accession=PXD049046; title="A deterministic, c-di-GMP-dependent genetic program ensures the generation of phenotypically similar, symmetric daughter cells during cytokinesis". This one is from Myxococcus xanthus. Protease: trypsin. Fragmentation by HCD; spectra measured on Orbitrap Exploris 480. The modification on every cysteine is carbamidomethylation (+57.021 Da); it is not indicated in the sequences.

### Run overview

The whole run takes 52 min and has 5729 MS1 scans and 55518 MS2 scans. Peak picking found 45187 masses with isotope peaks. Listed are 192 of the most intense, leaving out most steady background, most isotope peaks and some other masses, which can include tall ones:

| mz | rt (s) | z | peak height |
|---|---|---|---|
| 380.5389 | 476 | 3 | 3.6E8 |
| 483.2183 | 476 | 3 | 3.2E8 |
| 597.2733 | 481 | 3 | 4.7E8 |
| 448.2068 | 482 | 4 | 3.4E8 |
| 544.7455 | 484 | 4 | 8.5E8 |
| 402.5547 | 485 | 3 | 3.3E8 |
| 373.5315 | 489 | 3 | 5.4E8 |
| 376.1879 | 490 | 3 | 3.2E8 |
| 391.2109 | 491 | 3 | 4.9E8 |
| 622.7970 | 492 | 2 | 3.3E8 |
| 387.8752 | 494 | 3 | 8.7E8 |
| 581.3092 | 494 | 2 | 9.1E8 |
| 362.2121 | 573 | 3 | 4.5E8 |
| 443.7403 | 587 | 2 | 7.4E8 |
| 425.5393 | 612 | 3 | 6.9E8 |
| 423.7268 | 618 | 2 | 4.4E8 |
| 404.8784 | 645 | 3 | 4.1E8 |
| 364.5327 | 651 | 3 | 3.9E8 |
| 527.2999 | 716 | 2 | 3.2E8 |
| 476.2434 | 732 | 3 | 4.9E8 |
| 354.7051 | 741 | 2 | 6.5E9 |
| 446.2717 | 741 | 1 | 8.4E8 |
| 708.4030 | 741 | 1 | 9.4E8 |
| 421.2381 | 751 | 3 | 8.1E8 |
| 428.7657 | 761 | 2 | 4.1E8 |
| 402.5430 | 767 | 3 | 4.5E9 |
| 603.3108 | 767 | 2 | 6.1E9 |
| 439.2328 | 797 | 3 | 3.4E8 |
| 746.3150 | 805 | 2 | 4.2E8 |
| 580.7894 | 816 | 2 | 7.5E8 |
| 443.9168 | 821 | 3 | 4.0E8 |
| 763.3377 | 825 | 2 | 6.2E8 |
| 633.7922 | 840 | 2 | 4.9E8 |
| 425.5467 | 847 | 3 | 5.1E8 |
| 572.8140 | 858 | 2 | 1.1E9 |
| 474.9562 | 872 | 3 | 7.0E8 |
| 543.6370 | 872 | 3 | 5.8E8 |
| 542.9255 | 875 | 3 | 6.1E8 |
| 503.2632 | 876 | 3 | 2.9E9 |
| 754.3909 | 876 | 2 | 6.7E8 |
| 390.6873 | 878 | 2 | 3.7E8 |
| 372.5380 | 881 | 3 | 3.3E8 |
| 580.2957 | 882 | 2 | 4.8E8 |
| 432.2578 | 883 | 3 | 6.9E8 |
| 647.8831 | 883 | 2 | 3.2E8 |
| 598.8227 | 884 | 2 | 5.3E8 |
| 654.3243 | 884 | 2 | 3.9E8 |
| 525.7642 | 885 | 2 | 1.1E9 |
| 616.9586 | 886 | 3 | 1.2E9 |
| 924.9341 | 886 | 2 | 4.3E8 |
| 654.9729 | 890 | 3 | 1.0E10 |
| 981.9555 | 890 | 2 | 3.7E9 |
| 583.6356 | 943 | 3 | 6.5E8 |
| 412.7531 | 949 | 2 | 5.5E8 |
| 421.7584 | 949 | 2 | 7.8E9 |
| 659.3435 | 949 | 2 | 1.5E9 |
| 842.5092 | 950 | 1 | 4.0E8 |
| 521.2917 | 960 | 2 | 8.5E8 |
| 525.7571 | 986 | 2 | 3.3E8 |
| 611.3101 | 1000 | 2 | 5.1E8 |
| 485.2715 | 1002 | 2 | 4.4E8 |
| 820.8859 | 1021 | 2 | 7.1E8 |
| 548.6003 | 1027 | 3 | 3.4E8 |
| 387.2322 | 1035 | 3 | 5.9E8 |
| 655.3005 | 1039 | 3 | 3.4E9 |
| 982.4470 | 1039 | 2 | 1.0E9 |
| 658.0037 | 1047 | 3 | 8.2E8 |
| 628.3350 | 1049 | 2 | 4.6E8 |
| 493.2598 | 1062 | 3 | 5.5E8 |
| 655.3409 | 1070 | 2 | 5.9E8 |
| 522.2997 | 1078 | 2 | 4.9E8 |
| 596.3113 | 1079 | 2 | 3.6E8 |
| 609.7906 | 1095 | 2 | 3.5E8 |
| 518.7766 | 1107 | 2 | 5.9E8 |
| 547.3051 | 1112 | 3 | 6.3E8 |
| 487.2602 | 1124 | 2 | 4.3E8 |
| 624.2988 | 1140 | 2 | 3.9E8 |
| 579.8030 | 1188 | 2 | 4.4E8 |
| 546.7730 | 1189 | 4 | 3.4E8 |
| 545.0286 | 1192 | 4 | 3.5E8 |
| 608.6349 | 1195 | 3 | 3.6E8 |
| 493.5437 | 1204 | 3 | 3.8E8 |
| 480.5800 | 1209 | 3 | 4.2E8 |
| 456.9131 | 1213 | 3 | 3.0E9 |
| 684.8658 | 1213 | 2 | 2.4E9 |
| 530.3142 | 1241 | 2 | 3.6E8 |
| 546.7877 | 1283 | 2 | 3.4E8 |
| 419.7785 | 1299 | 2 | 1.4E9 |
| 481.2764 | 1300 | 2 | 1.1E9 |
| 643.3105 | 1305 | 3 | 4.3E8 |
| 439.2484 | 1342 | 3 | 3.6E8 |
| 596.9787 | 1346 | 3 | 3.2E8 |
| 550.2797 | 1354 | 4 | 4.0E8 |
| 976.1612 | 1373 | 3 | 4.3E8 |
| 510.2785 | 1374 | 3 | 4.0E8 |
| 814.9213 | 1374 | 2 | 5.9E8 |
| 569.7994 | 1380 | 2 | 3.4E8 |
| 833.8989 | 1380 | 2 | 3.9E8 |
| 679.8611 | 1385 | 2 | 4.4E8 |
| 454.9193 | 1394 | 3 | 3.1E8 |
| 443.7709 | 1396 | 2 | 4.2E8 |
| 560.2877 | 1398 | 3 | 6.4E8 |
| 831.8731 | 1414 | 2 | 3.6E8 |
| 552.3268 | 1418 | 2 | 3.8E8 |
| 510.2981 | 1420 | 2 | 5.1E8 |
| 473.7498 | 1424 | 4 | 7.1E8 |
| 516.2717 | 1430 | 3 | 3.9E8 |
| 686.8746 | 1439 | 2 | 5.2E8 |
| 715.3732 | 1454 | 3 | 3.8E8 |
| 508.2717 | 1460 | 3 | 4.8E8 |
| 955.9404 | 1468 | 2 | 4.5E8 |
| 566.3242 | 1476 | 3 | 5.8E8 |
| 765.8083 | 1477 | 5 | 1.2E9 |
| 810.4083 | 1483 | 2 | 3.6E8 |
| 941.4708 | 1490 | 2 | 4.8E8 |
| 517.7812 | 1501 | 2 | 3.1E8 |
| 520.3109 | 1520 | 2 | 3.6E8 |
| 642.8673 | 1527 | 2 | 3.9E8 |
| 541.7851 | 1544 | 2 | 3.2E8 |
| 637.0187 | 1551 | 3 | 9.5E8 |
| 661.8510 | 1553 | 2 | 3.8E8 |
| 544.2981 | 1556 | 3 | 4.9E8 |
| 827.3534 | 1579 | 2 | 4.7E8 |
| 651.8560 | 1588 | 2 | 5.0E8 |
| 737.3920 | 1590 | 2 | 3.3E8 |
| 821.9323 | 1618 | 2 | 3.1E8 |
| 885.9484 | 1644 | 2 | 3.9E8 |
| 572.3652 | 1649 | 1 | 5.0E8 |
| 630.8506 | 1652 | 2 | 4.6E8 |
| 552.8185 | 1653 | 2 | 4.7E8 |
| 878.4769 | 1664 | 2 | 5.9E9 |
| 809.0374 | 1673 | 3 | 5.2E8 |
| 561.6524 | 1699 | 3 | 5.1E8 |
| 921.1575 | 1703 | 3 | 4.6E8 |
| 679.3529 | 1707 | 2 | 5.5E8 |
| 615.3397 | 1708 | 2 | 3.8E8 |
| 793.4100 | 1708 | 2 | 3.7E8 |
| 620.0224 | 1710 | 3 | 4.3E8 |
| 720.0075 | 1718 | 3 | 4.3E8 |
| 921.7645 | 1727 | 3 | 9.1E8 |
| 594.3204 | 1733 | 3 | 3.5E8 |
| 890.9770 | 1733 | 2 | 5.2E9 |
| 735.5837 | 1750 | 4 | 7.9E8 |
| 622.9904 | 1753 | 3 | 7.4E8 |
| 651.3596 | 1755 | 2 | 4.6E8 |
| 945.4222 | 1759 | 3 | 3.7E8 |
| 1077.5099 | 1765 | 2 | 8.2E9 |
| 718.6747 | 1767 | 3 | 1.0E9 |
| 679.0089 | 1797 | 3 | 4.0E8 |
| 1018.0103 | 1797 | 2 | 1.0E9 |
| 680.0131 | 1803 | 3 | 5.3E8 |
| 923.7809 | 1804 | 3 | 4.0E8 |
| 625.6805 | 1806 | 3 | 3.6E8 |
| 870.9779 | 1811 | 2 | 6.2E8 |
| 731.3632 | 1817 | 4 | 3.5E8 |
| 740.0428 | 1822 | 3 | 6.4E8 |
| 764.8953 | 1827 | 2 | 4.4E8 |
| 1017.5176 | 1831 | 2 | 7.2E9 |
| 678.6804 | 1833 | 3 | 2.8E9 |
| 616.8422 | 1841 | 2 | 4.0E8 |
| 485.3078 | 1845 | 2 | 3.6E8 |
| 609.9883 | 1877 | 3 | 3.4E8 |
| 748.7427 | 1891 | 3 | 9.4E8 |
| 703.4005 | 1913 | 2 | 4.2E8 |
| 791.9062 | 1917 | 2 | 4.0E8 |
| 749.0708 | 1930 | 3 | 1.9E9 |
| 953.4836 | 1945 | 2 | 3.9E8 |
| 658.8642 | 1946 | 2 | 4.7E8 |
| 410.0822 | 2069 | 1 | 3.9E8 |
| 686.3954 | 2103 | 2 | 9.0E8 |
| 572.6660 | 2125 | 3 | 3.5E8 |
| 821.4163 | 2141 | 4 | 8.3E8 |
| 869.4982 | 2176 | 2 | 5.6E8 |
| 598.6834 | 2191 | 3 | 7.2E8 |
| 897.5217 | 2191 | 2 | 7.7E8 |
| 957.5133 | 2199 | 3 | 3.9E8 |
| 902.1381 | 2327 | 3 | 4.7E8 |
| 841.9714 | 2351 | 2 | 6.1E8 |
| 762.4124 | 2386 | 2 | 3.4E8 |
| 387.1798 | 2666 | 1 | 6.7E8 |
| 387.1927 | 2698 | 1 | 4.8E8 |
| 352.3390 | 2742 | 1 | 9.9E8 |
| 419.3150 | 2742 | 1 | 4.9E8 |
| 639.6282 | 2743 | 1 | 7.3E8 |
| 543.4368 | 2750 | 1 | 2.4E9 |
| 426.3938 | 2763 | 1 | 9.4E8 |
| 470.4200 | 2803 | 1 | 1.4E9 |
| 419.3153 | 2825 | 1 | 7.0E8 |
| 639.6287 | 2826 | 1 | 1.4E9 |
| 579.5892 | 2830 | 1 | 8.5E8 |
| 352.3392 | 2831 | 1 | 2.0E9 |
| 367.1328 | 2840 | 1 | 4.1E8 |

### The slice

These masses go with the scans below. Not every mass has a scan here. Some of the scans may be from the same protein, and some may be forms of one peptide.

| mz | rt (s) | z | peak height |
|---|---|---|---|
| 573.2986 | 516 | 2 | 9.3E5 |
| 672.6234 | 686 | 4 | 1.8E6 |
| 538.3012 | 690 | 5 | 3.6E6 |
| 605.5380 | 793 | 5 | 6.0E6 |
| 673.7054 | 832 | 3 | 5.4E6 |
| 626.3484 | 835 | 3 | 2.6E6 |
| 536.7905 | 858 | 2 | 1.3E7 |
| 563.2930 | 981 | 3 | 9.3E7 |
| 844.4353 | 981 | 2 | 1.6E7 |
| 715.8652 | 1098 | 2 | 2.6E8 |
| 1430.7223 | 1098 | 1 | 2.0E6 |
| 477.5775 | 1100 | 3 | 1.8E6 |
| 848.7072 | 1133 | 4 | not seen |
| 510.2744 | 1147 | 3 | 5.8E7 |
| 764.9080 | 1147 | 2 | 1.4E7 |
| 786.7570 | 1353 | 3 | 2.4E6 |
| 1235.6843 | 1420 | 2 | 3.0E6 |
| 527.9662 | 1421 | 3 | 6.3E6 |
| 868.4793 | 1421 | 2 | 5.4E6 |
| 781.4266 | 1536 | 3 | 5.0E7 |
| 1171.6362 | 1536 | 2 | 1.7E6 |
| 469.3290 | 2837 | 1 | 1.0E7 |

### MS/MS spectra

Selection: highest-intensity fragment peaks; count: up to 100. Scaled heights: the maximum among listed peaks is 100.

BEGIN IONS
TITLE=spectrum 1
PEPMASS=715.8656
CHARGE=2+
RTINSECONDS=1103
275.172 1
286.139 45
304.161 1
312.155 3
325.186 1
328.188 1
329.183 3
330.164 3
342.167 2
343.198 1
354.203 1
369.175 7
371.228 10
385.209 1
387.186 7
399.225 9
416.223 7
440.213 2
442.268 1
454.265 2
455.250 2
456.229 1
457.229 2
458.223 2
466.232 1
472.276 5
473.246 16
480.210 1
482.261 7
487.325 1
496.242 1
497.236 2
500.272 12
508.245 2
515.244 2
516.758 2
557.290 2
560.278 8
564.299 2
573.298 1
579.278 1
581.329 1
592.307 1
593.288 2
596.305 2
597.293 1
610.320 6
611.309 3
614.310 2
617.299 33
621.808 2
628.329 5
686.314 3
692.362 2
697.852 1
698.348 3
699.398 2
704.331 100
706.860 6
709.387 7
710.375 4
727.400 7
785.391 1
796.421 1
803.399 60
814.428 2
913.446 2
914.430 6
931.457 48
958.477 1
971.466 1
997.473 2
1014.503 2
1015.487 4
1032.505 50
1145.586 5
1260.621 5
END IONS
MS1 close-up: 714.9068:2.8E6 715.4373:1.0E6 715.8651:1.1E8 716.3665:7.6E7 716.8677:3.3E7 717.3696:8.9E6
Call: GLDLTQVSGSGPSGR
How sure: 0.99
Fragment ions: 286.139 b3; 312.155 internal-DLT-H2O; 325.186 internal-LTQ-H2O; 329.183 internal-TQV; 330.164 internal-DLT; 343.198 internal-LTQ; 371.228 a4; 399.225 b4; 416.223 y4; 442.268 internal-LTQV; 457.229 y10-H2O++; 458.223 internal-DLTQ; 466.232 y10++; 472.276 a5; 473.246 y5; 482.261 b5-H2O; 500.272 b5; 508.245 y11-NH3++; 516.758 y11++; 560.278 y6; 564.299 y12-H2O++; 573.298 y12++; 610.320 b6-H2O; 617.299 y7; 621.808 y13-H2O++; 628.329 b6; 686.314 y8-H2O; 699.398 a7; 704.331 y8; 706.860 precursor-H2O++; 709.387 b7-H2O; 710.375 b7-NH3; 727.400 b7; 785.391 y9-H2O; 796.421 b8-H2O; 803.399 y9; 814.428 b8; 913.446 y10-H2O; 914.430 y10-NH3; 931.457 y10; 958.477 b10; 1014.503 y11-H2O; 1032.505 y11; 1145.586 y12; 1260.621 y13

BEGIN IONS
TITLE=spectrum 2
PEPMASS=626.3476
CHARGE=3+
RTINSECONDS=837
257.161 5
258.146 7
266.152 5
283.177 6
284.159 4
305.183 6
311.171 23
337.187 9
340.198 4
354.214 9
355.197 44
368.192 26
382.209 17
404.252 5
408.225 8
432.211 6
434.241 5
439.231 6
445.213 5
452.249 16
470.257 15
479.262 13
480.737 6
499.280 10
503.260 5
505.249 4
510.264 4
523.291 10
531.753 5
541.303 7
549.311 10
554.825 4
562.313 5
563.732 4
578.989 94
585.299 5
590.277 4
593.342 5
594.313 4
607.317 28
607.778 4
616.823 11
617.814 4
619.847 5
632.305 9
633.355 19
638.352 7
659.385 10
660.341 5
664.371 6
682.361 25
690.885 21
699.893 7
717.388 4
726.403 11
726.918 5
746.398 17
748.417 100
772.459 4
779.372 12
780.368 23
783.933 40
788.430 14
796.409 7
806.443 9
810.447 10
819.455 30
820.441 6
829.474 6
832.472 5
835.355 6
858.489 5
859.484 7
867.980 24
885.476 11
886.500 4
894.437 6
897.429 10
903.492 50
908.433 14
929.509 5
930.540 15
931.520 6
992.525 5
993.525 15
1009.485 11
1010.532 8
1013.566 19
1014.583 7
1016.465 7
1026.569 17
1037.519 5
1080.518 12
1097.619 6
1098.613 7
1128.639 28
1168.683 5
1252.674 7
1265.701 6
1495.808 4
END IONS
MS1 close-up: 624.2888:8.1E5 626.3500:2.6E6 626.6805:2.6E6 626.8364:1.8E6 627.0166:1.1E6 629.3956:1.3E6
Call: AAPAAPAAQPKPPAPAPEKP
How sure: 0.99
Fragment ions: 258.146 internal-EK; 266.152 internal-PPA; 283.177 a4; 311.171 b4; 337.187 internal-PAAP; 354.214 a5; 355.197 y7++; 368.192 internal-PAAQ; 382.209 b5; 408.225 internal-PAAPA; 434.241 internal-PPAPA; 452.249 y9++; 470.257 y4; 479.262 b6; 523.291 y5-H2O; 541.303 y5; 578.989 y18+++; 593.342 internal-PAAQPK; 619.847 y12-H2O++; 638.352 y6; 664.371 y13++; 690.885 y14-H2O++; 699.893 y14++; 748.417 y15++; 783.933 y16++; 788.430 y8-H2O; 806.443 y8; 810.447 y17-H2O++; 819.455 y17++; 867.980 y18++; 885.476 y9-H2O; 903.492 y9; 1013.566 y10-H2O; 1128.639 y11

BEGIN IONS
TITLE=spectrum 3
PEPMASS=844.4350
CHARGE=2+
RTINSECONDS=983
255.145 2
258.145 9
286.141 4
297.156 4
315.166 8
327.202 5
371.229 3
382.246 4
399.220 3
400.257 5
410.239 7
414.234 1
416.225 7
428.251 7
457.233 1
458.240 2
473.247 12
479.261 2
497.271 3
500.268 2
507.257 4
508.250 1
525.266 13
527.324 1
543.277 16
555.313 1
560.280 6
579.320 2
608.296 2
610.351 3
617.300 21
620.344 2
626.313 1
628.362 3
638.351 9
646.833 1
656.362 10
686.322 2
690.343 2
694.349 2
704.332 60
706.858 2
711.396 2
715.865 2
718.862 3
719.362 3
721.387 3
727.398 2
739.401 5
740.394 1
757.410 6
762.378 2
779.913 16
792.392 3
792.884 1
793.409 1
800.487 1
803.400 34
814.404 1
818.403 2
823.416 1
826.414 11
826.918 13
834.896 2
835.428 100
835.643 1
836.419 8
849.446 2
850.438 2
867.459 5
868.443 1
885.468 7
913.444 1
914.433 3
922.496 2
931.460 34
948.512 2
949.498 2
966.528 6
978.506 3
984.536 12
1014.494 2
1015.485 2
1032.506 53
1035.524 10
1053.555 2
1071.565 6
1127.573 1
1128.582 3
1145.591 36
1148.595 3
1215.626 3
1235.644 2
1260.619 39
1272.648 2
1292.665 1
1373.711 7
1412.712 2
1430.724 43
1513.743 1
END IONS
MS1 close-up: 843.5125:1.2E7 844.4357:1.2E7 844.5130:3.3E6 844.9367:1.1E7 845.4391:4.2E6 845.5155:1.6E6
Compared with scan 1, the neutral mass is about 257.14 Da heavier. The peaks in common include that scan's y6, y7, y8, y9, y10, y11, y12 and y13. Moved by the same mass: that scan's b3 to 543.277 (b5 here), b4 to 656.362 (b6 here), b5 to 757.410 (b7 here), b6 to 885.468 (b8 here), b7 to 984.536 (b9 here).
Call: EKGLDLTQVSGSGPSGR
How sure: 0.99
Fragment ions: 258.145 b2; 286.141 internal-GLD; 297.156 b3-H2O; 315.166 b3; 400.257 a4; 410.239 b4-H2O; 414.234 internal-KGLD; 416.225 y4; 428.251 b4; 473.247 y5; 525.266 b5-H2O; 543.277 b5; 560.280 y6; 617.300 y7; 628.362 a6; 638.351 b6-H2O; 656.362 b6; 686.322 y8-H2O; 704.332 y8; 706.858 y15-H2O++; 715.865 y15++; 739.401 b7-H2O; 757.410 b7; 779.913 y16++; 803.400 y9; 835.428 precursor-H2O++; 867.459 b8-H2O; 868.443 b8-NH3; 885.468 b8; 913.444 y10-H2O; 914.433 y10-NH3; 931.460 y10; 966.528 b9-H2O; 984.536 b9; 1014.494 y11-H2O; 1015.485 y11-NH3; 1032.506 y11; 1053.555 b10-H2O; 1071.565 b10; 1127.573 y12-H2O; 1128.582 b11; 1145.591 y12; 1215.626 b12; 1260.619 y13; 1272.648 b13; 1373.711 y14; 1412.712 y15-H2O; 1430.724 y15; 1513.743 b16

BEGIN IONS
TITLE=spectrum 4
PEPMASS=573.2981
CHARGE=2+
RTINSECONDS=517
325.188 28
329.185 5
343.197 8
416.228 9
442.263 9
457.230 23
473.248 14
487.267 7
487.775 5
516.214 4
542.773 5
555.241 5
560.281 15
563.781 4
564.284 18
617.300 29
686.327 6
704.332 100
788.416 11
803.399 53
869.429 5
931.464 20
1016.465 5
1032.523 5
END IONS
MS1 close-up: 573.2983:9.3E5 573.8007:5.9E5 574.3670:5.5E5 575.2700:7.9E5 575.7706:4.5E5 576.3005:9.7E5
Relative to scan 1, the neutral mass is about 285.13 Da lighter. Shared peaks include scan 1's y4, y5, y6, y7, y8, y9, y10 and y11. Moved by the same mass: that scan's b6 to 343.197 (b3 here), b7 to 442.263 (b4 here).
Call: LTQVSGSGPSGR
How sure: 0.99
Fragment ions: 325.188 b3-H2O; 329.185 internal-TQV; 343.197 b3; 416.228 y4; 442.263 b4; 457.230 y10-H2O++; 473.248 y5; 560.281 y6; 564.284 precursor-H2O++; 617.300 y7; 686.327 y8-H2O; 704.332 y8; 803.399 y9; 931.464 y10; 1032.523 y11

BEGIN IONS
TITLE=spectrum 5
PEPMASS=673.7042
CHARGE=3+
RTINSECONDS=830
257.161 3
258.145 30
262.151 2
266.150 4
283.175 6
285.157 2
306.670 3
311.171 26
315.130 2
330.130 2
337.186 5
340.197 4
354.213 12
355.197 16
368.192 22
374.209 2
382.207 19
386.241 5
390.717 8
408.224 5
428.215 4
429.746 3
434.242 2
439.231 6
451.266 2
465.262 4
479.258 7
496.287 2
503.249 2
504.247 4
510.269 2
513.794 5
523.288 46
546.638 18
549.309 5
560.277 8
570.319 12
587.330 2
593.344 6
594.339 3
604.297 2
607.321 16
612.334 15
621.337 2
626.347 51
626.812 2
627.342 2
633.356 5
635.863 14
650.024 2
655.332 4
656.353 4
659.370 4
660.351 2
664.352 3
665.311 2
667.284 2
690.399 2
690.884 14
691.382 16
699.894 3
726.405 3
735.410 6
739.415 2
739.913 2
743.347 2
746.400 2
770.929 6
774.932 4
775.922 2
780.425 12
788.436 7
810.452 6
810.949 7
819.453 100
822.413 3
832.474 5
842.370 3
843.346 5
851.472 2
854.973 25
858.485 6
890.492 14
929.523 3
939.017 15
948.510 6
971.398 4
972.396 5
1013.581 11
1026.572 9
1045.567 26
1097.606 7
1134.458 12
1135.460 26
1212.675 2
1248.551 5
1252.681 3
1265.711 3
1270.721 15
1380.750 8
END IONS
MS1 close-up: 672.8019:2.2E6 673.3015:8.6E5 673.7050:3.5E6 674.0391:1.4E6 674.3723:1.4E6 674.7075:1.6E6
Compared with scan 2, the neutral mass is about 142.07 Da heavier. The peaks in common include that scan's b4, b5 and b6. Moved by the same mass, divided by the ion's charge: scan 2's y4 to 612.334 (y6 here), y6 to 780.425 (y8 here), y8 to 948.510 (y10 here), y9 to 1045.567 (y11 here), y9++ to 523.288 (y11++ here).
Call: AAPAAPAAQPKPPAPAPEKPAA
How sure: 0.99
Fragment ions: 258.145 y3; 266.150 internal-PPA; 283.175 a4; 306.670 y6++; 311.171 b4; 337.186 internal-PAAP; 354.213 a5; 355.197 internal-PEK; 368.192 internal-PAAQ; 382.207 b5; 386.241 y4; 390.717 y8++; 408.224 internal-PAAPA; 434.242 internal-PPAPA; 451.266 a6; 479.258 b6; 523.288 y11++; 587.330 y12++; 593.344 a8; 612.334 y6; 621.337 b8; 626.347 y20+++; 627.342 y13-NH3++; 635.863 y13++; 650.024 y21+++; 660.351 b15-NH3++; 690.884 y14-H2O++; 691.382 y14-NH3++; 699.894 y14++; 726.405 y15-H2O++; 735.410 y15++; 770.929 y16++; 780.425 y8; 810.452 y17-H2O++; 810.949 y17-NH3++; 819.453 y17++; 851.472 y9; 854.973 y18++; 890.492 y19++; 939.017 y20++; 948.510 y10; 1045.567 y11; 1270.721 y13; 1380.750 y14-H2O

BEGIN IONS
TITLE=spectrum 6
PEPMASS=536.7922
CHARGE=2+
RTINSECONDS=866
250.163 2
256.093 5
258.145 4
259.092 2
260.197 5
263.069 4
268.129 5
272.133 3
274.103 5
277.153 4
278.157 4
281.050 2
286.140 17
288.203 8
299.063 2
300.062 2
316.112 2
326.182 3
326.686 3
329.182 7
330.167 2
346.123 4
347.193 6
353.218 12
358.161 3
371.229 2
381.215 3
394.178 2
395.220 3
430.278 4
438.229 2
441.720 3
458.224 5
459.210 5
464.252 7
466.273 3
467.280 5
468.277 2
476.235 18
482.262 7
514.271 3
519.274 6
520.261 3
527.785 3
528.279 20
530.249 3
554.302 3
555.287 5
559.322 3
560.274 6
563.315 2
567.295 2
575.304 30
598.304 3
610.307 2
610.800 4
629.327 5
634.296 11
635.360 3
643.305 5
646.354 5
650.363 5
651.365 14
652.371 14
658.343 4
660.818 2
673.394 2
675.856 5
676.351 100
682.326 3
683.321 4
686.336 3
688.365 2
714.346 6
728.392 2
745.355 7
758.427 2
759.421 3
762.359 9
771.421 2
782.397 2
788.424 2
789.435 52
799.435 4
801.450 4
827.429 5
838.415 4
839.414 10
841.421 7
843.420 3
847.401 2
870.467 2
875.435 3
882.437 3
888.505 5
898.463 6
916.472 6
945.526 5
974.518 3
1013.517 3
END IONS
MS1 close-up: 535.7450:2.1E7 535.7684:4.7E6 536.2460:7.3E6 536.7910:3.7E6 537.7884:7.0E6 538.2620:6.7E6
Call: RDIEEALAR
How sure: 0.90
Fragment ions: 272.133 b2; 430.278 y4; 514.271 b4; 527.785 precursor-H2O++; 528.279 precursor-NH3++; 559.322 y5; 643.305 b5; 688.365 y6; 714.346 b6; 799.435 a7; 801.450 y7; 827.429 b7; 870.467 a8; 898.463 b8; 916.472 y8
Likely interfering peptide: EGVITVEEAK/2 at m/z 537.79, with 286.140 b3; 347.193 y3; 476.235 y4; 575.304 y5; 676.351 y6; 789.435 y7; 888.505 y8; 945.526 y9

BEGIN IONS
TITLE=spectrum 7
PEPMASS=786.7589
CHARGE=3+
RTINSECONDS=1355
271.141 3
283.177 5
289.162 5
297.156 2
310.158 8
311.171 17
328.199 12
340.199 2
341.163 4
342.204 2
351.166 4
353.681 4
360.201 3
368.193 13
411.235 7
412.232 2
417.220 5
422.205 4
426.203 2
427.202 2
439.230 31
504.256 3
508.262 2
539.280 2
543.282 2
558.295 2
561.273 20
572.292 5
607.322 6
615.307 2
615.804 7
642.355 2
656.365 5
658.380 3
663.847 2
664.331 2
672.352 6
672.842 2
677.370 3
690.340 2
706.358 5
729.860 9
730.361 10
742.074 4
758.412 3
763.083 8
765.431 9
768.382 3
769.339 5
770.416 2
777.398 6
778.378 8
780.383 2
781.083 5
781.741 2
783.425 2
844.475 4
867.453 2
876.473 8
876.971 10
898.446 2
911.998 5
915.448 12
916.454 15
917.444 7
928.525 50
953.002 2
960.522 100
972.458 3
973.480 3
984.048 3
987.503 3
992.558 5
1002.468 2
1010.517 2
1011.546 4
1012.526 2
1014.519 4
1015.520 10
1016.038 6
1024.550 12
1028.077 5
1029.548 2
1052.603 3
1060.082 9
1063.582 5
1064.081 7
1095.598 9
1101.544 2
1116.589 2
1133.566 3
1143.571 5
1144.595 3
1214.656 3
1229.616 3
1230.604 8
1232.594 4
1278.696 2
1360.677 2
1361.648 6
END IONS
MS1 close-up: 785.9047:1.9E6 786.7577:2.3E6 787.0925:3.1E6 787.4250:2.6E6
Call: APAAQPAPGVRPEPTVLPLSSM[Oxidation]R
How sure: 0.90
Fragment ions: 271.141 internal-AAQ; 283.177 a4; 297.156 internal-AQP; 311.171 b4; 353.681 y6++; 368.193 internal-PAAQ; 411.235 a5; 422.205 b5-NH3; 439.230 b5; 607.322 b7; 642.355 y6-CH4SO; 706.358 y6; 763.083 y22+++; 770.416 b16++; 781.083 precursor-NH3+++; 844.475 y16-CH4SO++; 876.473 y16++; 876.971 y16++ M+1; 911.998 y17++; 928.525 y18-CH4SO++; 960.522 y18++; 992.558 y19-CH4SO++; 1016.038 y19-NH3++; 1024.550 y19++; 1028.077 y20-CH4SO++; 1052.603 y10-CH4SO; 1060.082 y20++; 1063.582 y21-CH4SO++; 1064.081 y21-CH4SO++ M+1; 1095.598 y21++; 1116.589 y10; 1278.696 y12-CH4SO

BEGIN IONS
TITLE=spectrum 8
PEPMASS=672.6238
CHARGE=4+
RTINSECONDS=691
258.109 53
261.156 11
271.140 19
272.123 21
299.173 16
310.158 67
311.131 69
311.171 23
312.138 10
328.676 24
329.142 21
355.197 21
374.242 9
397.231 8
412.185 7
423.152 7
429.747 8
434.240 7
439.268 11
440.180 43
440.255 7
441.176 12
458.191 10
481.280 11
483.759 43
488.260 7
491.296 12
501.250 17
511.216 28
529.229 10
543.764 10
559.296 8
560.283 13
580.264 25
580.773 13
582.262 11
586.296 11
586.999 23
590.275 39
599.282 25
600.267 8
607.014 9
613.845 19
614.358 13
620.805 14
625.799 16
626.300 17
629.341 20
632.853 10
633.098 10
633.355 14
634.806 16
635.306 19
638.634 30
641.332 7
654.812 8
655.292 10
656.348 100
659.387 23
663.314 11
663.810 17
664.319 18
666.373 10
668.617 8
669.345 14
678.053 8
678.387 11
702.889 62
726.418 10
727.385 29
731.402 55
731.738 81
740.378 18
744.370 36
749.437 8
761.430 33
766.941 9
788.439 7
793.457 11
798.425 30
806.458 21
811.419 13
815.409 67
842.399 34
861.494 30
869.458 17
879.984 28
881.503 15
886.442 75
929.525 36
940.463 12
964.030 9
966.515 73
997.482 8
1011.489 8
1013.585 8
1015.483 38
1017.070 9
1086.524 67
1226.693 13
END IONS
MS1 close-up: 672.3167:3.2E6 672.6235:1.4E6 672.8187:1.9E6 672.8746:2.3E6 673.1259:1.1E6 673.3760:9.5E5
Call: AAQPKPPAPAPEKPAAAKPAAAPAQAGGR
How sure: 0.99
Fragment ions: 271.140 b3; 311.171 internal-PAAA; 328.676 y7++; 355.197 internal-PEK; 429.747 b9++; 434.240 internal-PPAPA; 439.268 internal-PAAAK; 483.759 y11++; 488.260 y5; 491.296 internal-PKPPA; 559.296 y6; 586.999 y19+++; 607.014 b19+++; 633.355 b13-H2O++; 656.348 y7; 678.053 b22+++; 678.387 b22+++ M+1; 702.889 y16++; 726.418 b15++; 727.385 y8; 731.402 y24+++; 731.738 y24+++ M+1; 761.430 b8; 766.941 y17++; 788.439 b17-H2O++; 798.425 y9; 806.458 y26+++; 861.494 b18++; 869.458 y10; 879.984 y19++; 929.525 b10; 964.030 y21++; 966.515 y11

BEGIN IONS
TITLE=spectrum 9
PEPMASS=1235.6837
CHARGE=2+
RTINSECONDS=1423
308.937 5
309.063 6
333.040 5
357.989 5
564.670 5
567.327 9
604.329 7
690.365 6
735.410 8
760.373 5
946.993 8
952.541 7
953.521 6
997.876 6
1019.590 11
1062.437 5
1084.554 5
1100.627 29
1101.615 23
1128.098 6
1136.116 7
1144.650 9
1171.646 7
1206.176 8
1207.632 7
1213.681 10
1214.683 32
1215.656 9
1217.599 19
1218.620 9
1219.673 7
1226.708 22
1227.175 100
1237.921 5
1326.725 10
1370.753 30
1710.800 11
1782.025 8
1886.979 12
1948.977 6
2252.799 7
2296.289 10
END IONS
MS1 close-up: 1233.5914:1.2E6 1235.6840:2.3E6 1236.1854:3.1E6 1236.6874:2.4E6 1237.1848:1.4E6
Call: KAPAAQPAPGVRPEPTVLPLSSMR
How sure: 0.90
Fragment ions: 567.327 b6; 690.365 y6; 735.410 b8; 952.541 y18++; 1100.627 y10; 1136.116 y22++; 1144.650 b12; 1171.646 y23++; 1226.708 precursor-H2O++; 1227.175 precursor-NH3++; 1326.725 y12; 1370.753 b14; 1886.979 y18-NH3; 2296.289 b23

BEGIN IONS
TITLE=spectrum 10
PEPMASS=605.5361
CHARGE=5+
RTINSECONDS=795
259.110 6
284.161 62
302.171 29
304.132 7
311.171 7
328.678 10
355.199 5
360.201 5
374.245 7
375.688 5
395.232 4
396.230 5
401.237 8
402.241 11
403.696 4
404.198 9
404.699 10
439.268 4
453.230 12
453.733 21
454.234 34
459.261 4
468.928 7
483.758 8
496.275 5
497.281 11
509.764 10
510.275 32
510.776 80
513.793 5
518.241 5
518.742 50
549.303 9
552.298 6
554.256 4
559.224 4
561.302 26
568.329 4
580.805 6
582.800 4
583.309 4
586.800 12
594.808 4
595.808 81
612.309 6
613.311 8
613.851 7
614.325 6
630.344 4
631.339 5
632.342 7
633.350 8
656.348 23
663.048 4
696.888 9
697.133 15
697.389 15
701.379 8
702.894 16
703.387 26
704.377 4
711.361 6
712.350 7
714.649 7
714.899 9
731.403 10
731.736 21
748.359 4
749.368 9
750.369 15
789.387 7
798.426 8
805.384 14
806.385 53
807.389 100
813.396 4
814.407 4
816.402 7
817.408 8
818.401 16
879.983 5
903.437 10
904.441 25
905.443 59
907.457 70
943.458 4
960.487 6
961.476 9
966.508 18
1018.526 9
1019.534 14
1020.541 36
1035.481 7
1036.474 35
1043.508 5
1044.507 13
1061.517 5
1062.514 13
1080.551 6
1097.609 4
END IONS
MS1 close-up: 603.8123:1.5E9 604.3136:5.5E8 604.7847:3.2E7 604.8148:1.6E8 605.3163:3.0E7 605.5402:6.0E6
Call: unknown

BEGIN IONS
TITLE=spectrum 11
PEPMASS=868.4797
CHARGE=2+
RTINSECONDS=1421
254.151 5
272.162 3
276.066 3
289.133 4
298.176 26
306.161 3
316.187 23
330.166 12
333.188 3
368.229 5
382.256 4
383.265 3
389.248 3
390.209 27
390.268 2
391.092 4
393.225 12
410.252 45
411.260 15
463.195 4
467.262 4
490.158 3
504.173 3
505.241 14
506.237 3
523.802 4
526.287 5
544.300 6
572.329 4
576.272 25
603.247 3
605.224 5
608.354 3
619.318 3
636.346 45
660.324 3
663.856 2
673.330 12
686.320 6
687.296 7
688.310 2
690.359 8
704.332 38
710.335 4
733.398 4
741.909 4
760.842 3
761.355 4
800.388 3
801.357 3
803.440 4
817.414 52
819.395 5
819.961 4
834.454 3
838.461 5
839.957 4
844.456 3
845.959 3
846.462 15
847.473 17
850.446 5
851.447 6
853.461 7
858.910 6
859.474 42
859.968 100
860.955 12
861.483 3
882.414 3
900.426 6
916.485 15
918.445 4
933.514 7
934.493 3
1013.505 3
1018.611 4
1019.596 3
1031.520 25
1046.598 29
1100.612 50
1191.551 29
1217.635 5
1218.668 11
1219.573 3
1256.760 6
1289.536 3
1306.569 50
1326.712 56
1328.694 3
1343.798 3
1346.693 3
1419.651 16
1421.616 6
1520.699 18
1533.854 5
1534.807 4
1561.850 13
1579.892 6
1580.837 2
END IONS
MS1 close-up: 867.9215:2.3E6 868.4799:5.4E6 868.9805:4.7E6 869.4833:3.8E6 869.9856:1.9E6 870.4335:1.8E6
Relative to scan 9, the neutral mass is about 734.41 Da lighter. The two peak together, so the shorter may have broken off the longer in the ion source. The peaks in common include scan 9's y6, y10 and y12. Moved by the same mass: scan 9's b12 to 410.252 (b4 here), b14 to 636.346 (b6 here), b23 to 1561.850 (b15 here).
Call: PGVRPEPTVLPLSSMR
How sure: 0.99
Fragment ions: 254.151 b3; 289.133 y2-NH3; 298.176 internal-PTV; 306.161 y2; 382.256 a4; 393.225 b4-NH3; 410.252 b4; 411.260 internal-PTVL; 463.195 y4-NH3; 467.262 b9++; 523.802 b10++; 572.329 b11++; 576.272 y5-NH3; 608.354 a6; 619.318 b6-NH3; 636.346 b6; 663.856 y12++; 673.330 y6-NH3; 690.359 y6; 733.398 b7; 741.909 y13++; 803.440 y7; 817.414 b8-NH3; 819.961 y15++; 834.454 b8; 859.474 precursor-H2O++; 859.968 precursor-NH3++; 916.485 b9-NH3; 933.514 b9; 1018.611 a10; 1046.598 b10; 1100.612 y10; 1326.712 y12; 1533.854 a15; 1561.850 b15

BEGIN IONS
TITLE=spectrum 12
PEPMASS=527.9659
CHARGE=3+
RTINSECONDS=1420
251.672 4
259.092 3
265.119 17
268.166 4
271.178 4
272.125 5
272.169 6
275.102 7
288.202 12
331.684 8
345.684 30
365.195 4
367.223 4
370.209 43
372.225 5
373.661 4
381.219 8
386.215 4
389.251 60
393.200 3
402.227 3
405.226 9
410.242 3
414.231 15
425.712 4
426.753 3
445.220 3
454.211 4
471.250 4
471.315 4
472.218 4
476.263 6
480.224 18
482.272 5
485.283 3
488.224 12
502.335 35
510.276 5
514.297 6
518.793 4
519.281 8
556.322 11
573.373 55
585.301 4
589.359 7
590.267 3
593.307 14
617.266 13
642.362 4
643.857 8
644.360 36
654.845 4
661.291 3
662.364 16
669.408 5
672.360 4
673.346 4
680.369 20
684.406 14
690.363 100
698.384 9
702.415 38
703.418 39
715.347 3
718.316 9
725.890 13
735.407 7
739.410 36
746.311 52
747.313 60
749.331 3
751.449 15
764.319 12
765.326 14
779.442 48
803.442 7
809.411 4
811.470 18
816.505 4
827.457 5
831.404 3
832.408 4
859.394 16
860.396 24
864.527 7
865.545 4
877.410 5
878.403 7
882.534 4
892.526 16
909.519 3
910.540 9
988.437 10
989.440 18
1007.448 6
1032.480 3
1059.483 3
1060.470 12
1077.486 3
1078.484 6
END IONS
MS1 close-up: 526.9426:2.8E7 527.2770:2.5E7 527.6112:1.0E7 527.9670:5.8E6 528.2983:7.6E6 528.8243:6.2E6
Against scan 11, the neutral mass is about 154.07 Da lighter. The two peak together, so the shorter may have broken off the longer in the ion source. Shared peaks include that scan's y6 and y7. Moved by the same mass: scan 11's b6 to 482.272 (b4 here), b8 to 680.369 (b6 here), b9 to 779.442 (b7 here), b10 to 892.526 (b8 here).
Call: VRPEPTVLPLSSMR
How sure: 0.85
Fragment ions: 331.684 b6-H2O++; 345.684 y6++; 381.219 b7-H2O++; 402.227 y7++; 480.224 y4; 482.272 b4; 593.307 y5; 662.364 b6-H2O; 680.369 b6; 690.363 y6; 751.449 a7; 779.442 b7; 803.442 y7; 864.527 a8; 892.526 b8

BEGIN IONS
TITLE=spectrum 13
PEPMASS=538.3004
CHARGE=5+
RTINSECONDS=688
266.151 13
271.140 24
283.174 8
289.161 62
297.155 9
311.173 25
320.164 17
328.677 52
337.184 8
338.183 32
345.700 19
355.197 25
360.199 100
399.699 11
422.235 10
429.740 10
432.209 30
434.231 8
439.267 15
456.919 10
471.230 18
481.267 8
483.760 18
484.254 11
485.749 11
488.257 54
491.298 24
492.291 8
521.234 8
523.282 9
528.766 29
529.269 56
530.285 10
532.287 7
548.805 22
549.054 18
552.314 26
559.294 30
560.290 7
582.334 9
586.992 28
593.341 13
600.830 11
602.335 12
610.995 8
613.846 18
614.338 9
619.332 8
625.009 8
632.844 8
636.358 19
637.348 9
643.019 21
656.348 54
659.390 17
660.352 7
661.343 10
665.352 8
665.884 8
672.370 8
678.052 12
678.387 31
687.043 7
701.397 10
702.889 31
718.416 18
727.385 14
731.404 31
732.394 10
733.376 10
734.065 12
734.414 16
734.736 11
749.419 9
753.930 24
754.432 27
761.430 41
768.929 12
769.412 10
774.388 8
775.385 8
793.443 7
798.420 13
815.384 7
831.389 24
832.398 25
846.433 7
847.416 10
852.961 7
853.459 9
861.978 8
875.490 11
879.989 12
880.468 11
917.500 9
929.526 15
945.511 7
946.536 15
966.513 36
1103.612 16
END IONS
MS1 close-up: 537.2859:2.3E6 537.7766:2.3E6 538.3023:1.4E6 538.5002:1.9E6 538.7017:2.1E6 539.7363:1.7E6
The same neutral mass as scan 8, in a different charge state and at about the same time. Recurring here: scan 8's y8, y9, y11, y11++, y16++, y19++, y19+++ and y24+++.
Call: AAQPKPPAPAPEKPAAAKPAAAPAQAGGR
How sure: 0.99
Fragment ions: 266.151 internal-PPA; 271.140 b3; 289.161 y3; 297.155 internal-AQP; 311.173 internal-PAAA; 320.164 y7-NH3++; 328.677 y7++; 337.184 b7-NH3++; 345.700 b7++; 355.197 internal-PEK; 360.199 y4; 439.267 internal-PAAAK; 471.230 y5-NH3; 483.760 y11++; 488.257 y5; 491.298 internal-PKPPA; 559.294 y6; 586.992 y19+++; 593.341 b6; 643.019 y21+++; 656.348 y7; 678.052 b22+++; 702.889 y16++; 727.385 y8; 731.404 y24+++; 761.430 b8; 798.420 y9; 879.989 y19++; 929.526 b10; 966.513 y11

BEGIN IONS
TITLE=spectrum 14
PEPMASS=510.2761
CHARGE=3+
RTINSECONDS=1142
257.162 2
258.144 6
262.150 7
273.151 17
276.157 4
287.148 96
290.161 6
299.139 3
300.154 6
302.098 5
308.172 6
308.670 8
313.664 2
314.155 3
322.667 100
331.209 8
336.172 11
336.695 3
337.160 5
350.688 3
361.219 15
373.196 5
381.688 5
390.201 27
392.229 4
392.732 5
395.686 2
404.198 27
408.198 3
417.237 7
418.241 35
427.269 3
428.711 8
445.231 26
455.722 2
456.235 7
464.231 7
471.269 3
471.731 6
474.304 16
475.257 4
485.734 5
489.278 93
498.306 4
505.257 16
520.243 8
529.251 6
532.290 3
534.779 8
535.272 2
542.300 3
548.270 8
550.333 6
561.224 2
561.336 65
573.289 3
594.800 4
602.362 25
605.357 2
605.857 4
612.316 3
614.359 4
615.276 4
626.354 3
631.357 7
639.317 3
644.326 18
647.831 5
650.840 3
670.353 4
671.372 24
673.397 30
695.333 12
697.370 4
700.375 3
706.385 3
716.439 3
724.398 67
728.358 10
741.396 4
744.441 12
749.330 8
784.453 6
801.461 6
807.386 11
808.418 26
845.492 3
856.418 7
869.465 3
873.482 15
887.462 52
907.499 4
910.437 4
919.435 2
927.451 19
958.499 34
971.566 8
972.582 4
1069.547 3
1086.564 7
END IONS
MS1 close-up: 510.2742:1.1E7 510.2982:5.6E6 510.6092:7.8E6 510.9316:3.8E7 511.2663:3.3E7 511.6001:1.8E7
Call: DADQKGLQAIASGVR
How sure: 0.99
Fragment ions: 257.162 y2-NH3; 299.139 b6-H2O++; 302.098 b3; 331.209 y3; 392.229 y8-H2O++; 418.241 y4; 427.269 internal-QKGL; 428.711 b8++; 455.722 b9-NH3++; 464.231 b9++; 471.269 y5-H2O; 489.278 y5; 550.333 y11++; 602.362 y6; 605.357 y12-H2O++; 614.359 y12++; 615.276 b6; 673.397 y7; 728.358 b7; 801.461 y8; 856.418 b8; 927.451 b9; 971.566 y10
Likely interfering peptide: HVAHQAYYSLVSR/3 at m/z 510.93, with 262.150 y2; 308.172 b3; 361.219 y3; 445.231 b4; 474.304 y4; 561.336 y5; 573.289 b5; 644.326 b6; 724.398 y6; 807.386 b7; 887.462 y7; 958.499 y8; 1086.564 y9

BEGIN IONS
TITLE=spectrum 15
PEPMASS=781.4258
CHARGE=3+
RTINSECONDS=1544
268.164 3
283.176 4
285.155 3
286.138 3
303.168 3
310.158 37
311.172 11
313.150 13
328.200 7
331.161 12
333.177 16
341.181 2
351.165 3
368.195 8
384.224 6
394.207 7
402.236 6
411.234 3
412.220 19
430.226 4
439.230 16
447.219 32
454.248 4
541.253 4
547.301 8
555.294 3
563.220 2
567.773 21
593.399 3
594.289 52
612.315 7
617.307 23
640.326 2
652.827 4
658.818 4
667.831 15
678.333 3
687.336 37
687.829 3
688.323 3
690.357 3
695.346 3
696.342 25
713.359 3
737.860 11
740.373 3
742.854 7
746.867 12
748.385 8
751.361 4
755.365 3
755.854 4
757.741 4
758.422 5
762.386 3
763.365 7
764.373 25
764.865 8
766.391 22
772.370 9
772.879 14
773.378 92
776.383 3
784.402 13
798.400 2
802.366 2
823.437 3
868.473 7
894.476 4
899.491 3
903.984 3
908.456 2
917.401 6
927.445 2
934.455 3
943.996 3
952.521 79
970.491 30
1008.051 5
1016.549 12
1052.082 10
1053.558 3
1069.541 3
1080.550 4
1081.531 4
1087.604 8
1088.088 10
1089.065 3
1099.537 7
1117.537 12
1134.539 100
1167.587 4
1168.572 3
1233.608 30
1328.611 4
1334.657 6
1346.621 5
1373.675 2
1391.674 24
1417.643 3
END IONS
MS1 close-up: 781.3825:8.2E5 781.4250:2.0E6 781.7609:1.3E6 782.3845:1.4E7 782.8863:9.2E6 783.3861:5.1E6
Against scan 7, this peptide measures about 16.00 Da lighter. The peaks in common include that scan's b4 and b5. Shifted by that mass, divided by the ion's charge: scan 7's y6 to 690.357, y16++ to 868.473, y17++ to 903.984, y18++ to 952.521, y20++ to 1052.082.
Call: APAAQPAPGVRPEPTVLPLSSMR
How sure: 0.90
Fragment ions: 283.176 a4; 311.172 b4; 411.234 a5; 439.230 b5; 687.336 b8-NH3; 690.357 y6; 757.741 y22+++; 868.473 y16++; 903.984 y17++; 943.996 y18-NH3++; 952.521 y18++; 1008.051 y19-NH3++; 1016.549 b11; 1052.082 y20++; 1087.604 y21++

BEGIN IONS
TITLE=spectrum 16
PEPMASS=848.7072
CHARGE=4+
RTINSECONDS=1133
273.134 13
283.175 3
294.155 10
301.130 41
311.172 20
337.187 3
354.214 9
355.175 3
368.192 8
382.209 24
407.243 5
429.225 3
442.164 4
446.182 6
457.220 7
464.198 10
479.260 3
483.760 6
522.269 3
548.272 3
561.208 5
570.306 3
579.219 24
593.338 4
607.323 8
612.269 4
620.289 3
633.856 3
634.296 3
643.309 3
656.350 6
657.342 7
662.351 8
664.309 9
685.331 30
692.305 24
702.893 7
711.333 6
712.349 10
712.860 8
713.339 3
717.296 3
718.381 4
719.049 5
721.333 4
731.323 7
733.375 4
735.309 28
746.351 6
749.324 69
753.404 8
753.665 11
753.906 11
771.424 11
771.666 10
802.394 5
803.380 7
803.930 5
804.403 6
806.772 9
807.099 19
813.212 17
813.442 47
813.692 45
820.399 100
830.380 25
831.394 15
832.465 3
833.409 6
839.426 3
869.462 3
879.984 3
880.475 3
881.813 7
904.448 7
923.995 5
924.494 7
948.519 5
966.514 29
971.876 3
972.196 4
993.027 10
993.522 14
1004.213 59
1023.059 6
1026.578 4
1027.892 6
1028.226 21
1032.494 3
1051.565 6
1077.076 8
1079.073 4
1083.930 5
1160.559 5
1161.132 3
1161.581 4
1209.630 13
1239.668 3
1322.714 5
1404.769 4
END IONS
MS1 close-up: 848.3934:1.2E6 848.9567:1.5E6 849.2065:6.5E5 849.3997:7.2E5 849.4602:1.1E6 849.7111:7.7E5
Call: AAPAAPAAQPKPPAPAPEK[Biotin]PAAAKPAAAPAQAGGR
How sure: 0.30
Fragment ions: 283.175 a4; 311.172 b4; 337.187 internal-PAAP; 354.214 a5; 368.192 internal-PAAQ; 382.209 b5; 479.260 b6; 483.760 y11++; 593.338 internal-PAAQPK; 656.350 y7; 662.351 y19+++; 702.893 y16++; 718.381 y21+++; 806.772 y24+++; 820.399 internal-PEK[Biotin]PAA; 869.462 y10; 879.984 y17++; 881.813 y26+++; 924.494 y27+++; 966.514 y11; 993.027 y19++; 993.522 y19++ M+1; 1004.213 y30+++; 1027.892 y31+++; 1028.226 y31+++ M+1; 1051.565 y32+++; 1077.076 y21++; 1083.930 y33+++; 1161.132 y23++; 1209.630 y24++; 1239.668 b14; 1404.769 y16

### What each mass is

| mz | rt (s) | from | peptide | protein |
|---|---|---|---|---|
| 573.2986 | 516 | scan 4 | LTQVSGSGPSGR | pdhC |
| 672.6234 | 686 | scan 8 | AAQPKPPAPAPEKPAAAKPAAAPAQAGGR | pdhC |
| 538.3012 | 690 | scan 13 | AAQPKPPAPAPEKPAAAKPAAAPAQAGGR | pdhC |
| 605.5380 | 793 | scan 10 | unlabelled | - |
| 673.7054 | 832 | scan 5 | AAPAAPAAQPKPPAPAPEKPAA | pdhC |
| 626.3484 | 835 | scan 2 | AAPAAPAAQPKPPAPAPEKP | pdhC |
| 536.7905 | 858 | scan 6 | RDIEEALAR | pdhC |
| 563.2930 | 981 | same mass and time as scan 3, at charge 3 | EKGLDLTQVSGSGPSGR | pdhC |
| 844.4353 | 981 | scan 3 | EKGLDLTQVSGSGPSGR | pdhC |
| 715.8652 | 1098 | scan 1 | GLDLTQVSGSGPSGR | pdhC |
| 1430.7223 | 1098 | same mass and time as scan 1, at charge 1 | GLDLTQVSGSGPSGR | pdhC |
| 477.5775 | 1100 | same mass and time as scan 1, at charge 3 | GLDLTQVSGSGPSGR | pdhC |
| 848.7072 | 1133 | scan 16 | AAPAAPAAQPKPPAPAPEK[Biotin]PAAAKPAAAPAQAGGR (only a guess) | pdhC, if the peptide is right |
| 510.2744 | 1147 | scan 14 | DADQKGLQAIASGVR | pdhC |
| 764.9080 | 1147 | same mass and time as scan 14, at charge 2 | DADQKGLQAIASGVR | pdhC |
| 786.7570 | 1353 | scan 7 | APAAQPAPGVRPEPTVLPLSSM[Oxidation]R | pdhC |
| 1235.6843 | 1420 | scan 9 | KAPAAQPAPGVRPEPTVLPLSSMR | pdhC |
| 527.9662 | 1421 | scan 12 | VRPEPTVLPLSSMR | pdhC |
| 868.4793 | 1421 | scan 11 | PGVRPEPTVLPLSSMR | pdhC |
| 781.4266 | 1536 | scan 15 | APAAQPAPGVRPEPTVLPLSSMR | pdhC |
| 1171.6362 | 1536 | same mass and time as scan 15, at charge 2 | APAAQPAPGVRPEPTVLPLSSMR | pdhC |
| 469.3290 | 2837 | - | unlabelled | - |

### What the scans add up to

- Scans 1, 2, 3, 4, 5, 6, 7, 8, 9, 11, 12, 13, 14 and 15: 12 peptides of Acetyltransferase component of pyruvate dehydrogenase complex (pdhC, Q1D8Y6). These scans cover residues 205-239, 253-269, 273-281, 291-314 and 410-424 of its 527 residues. Scan 16 may belong here too.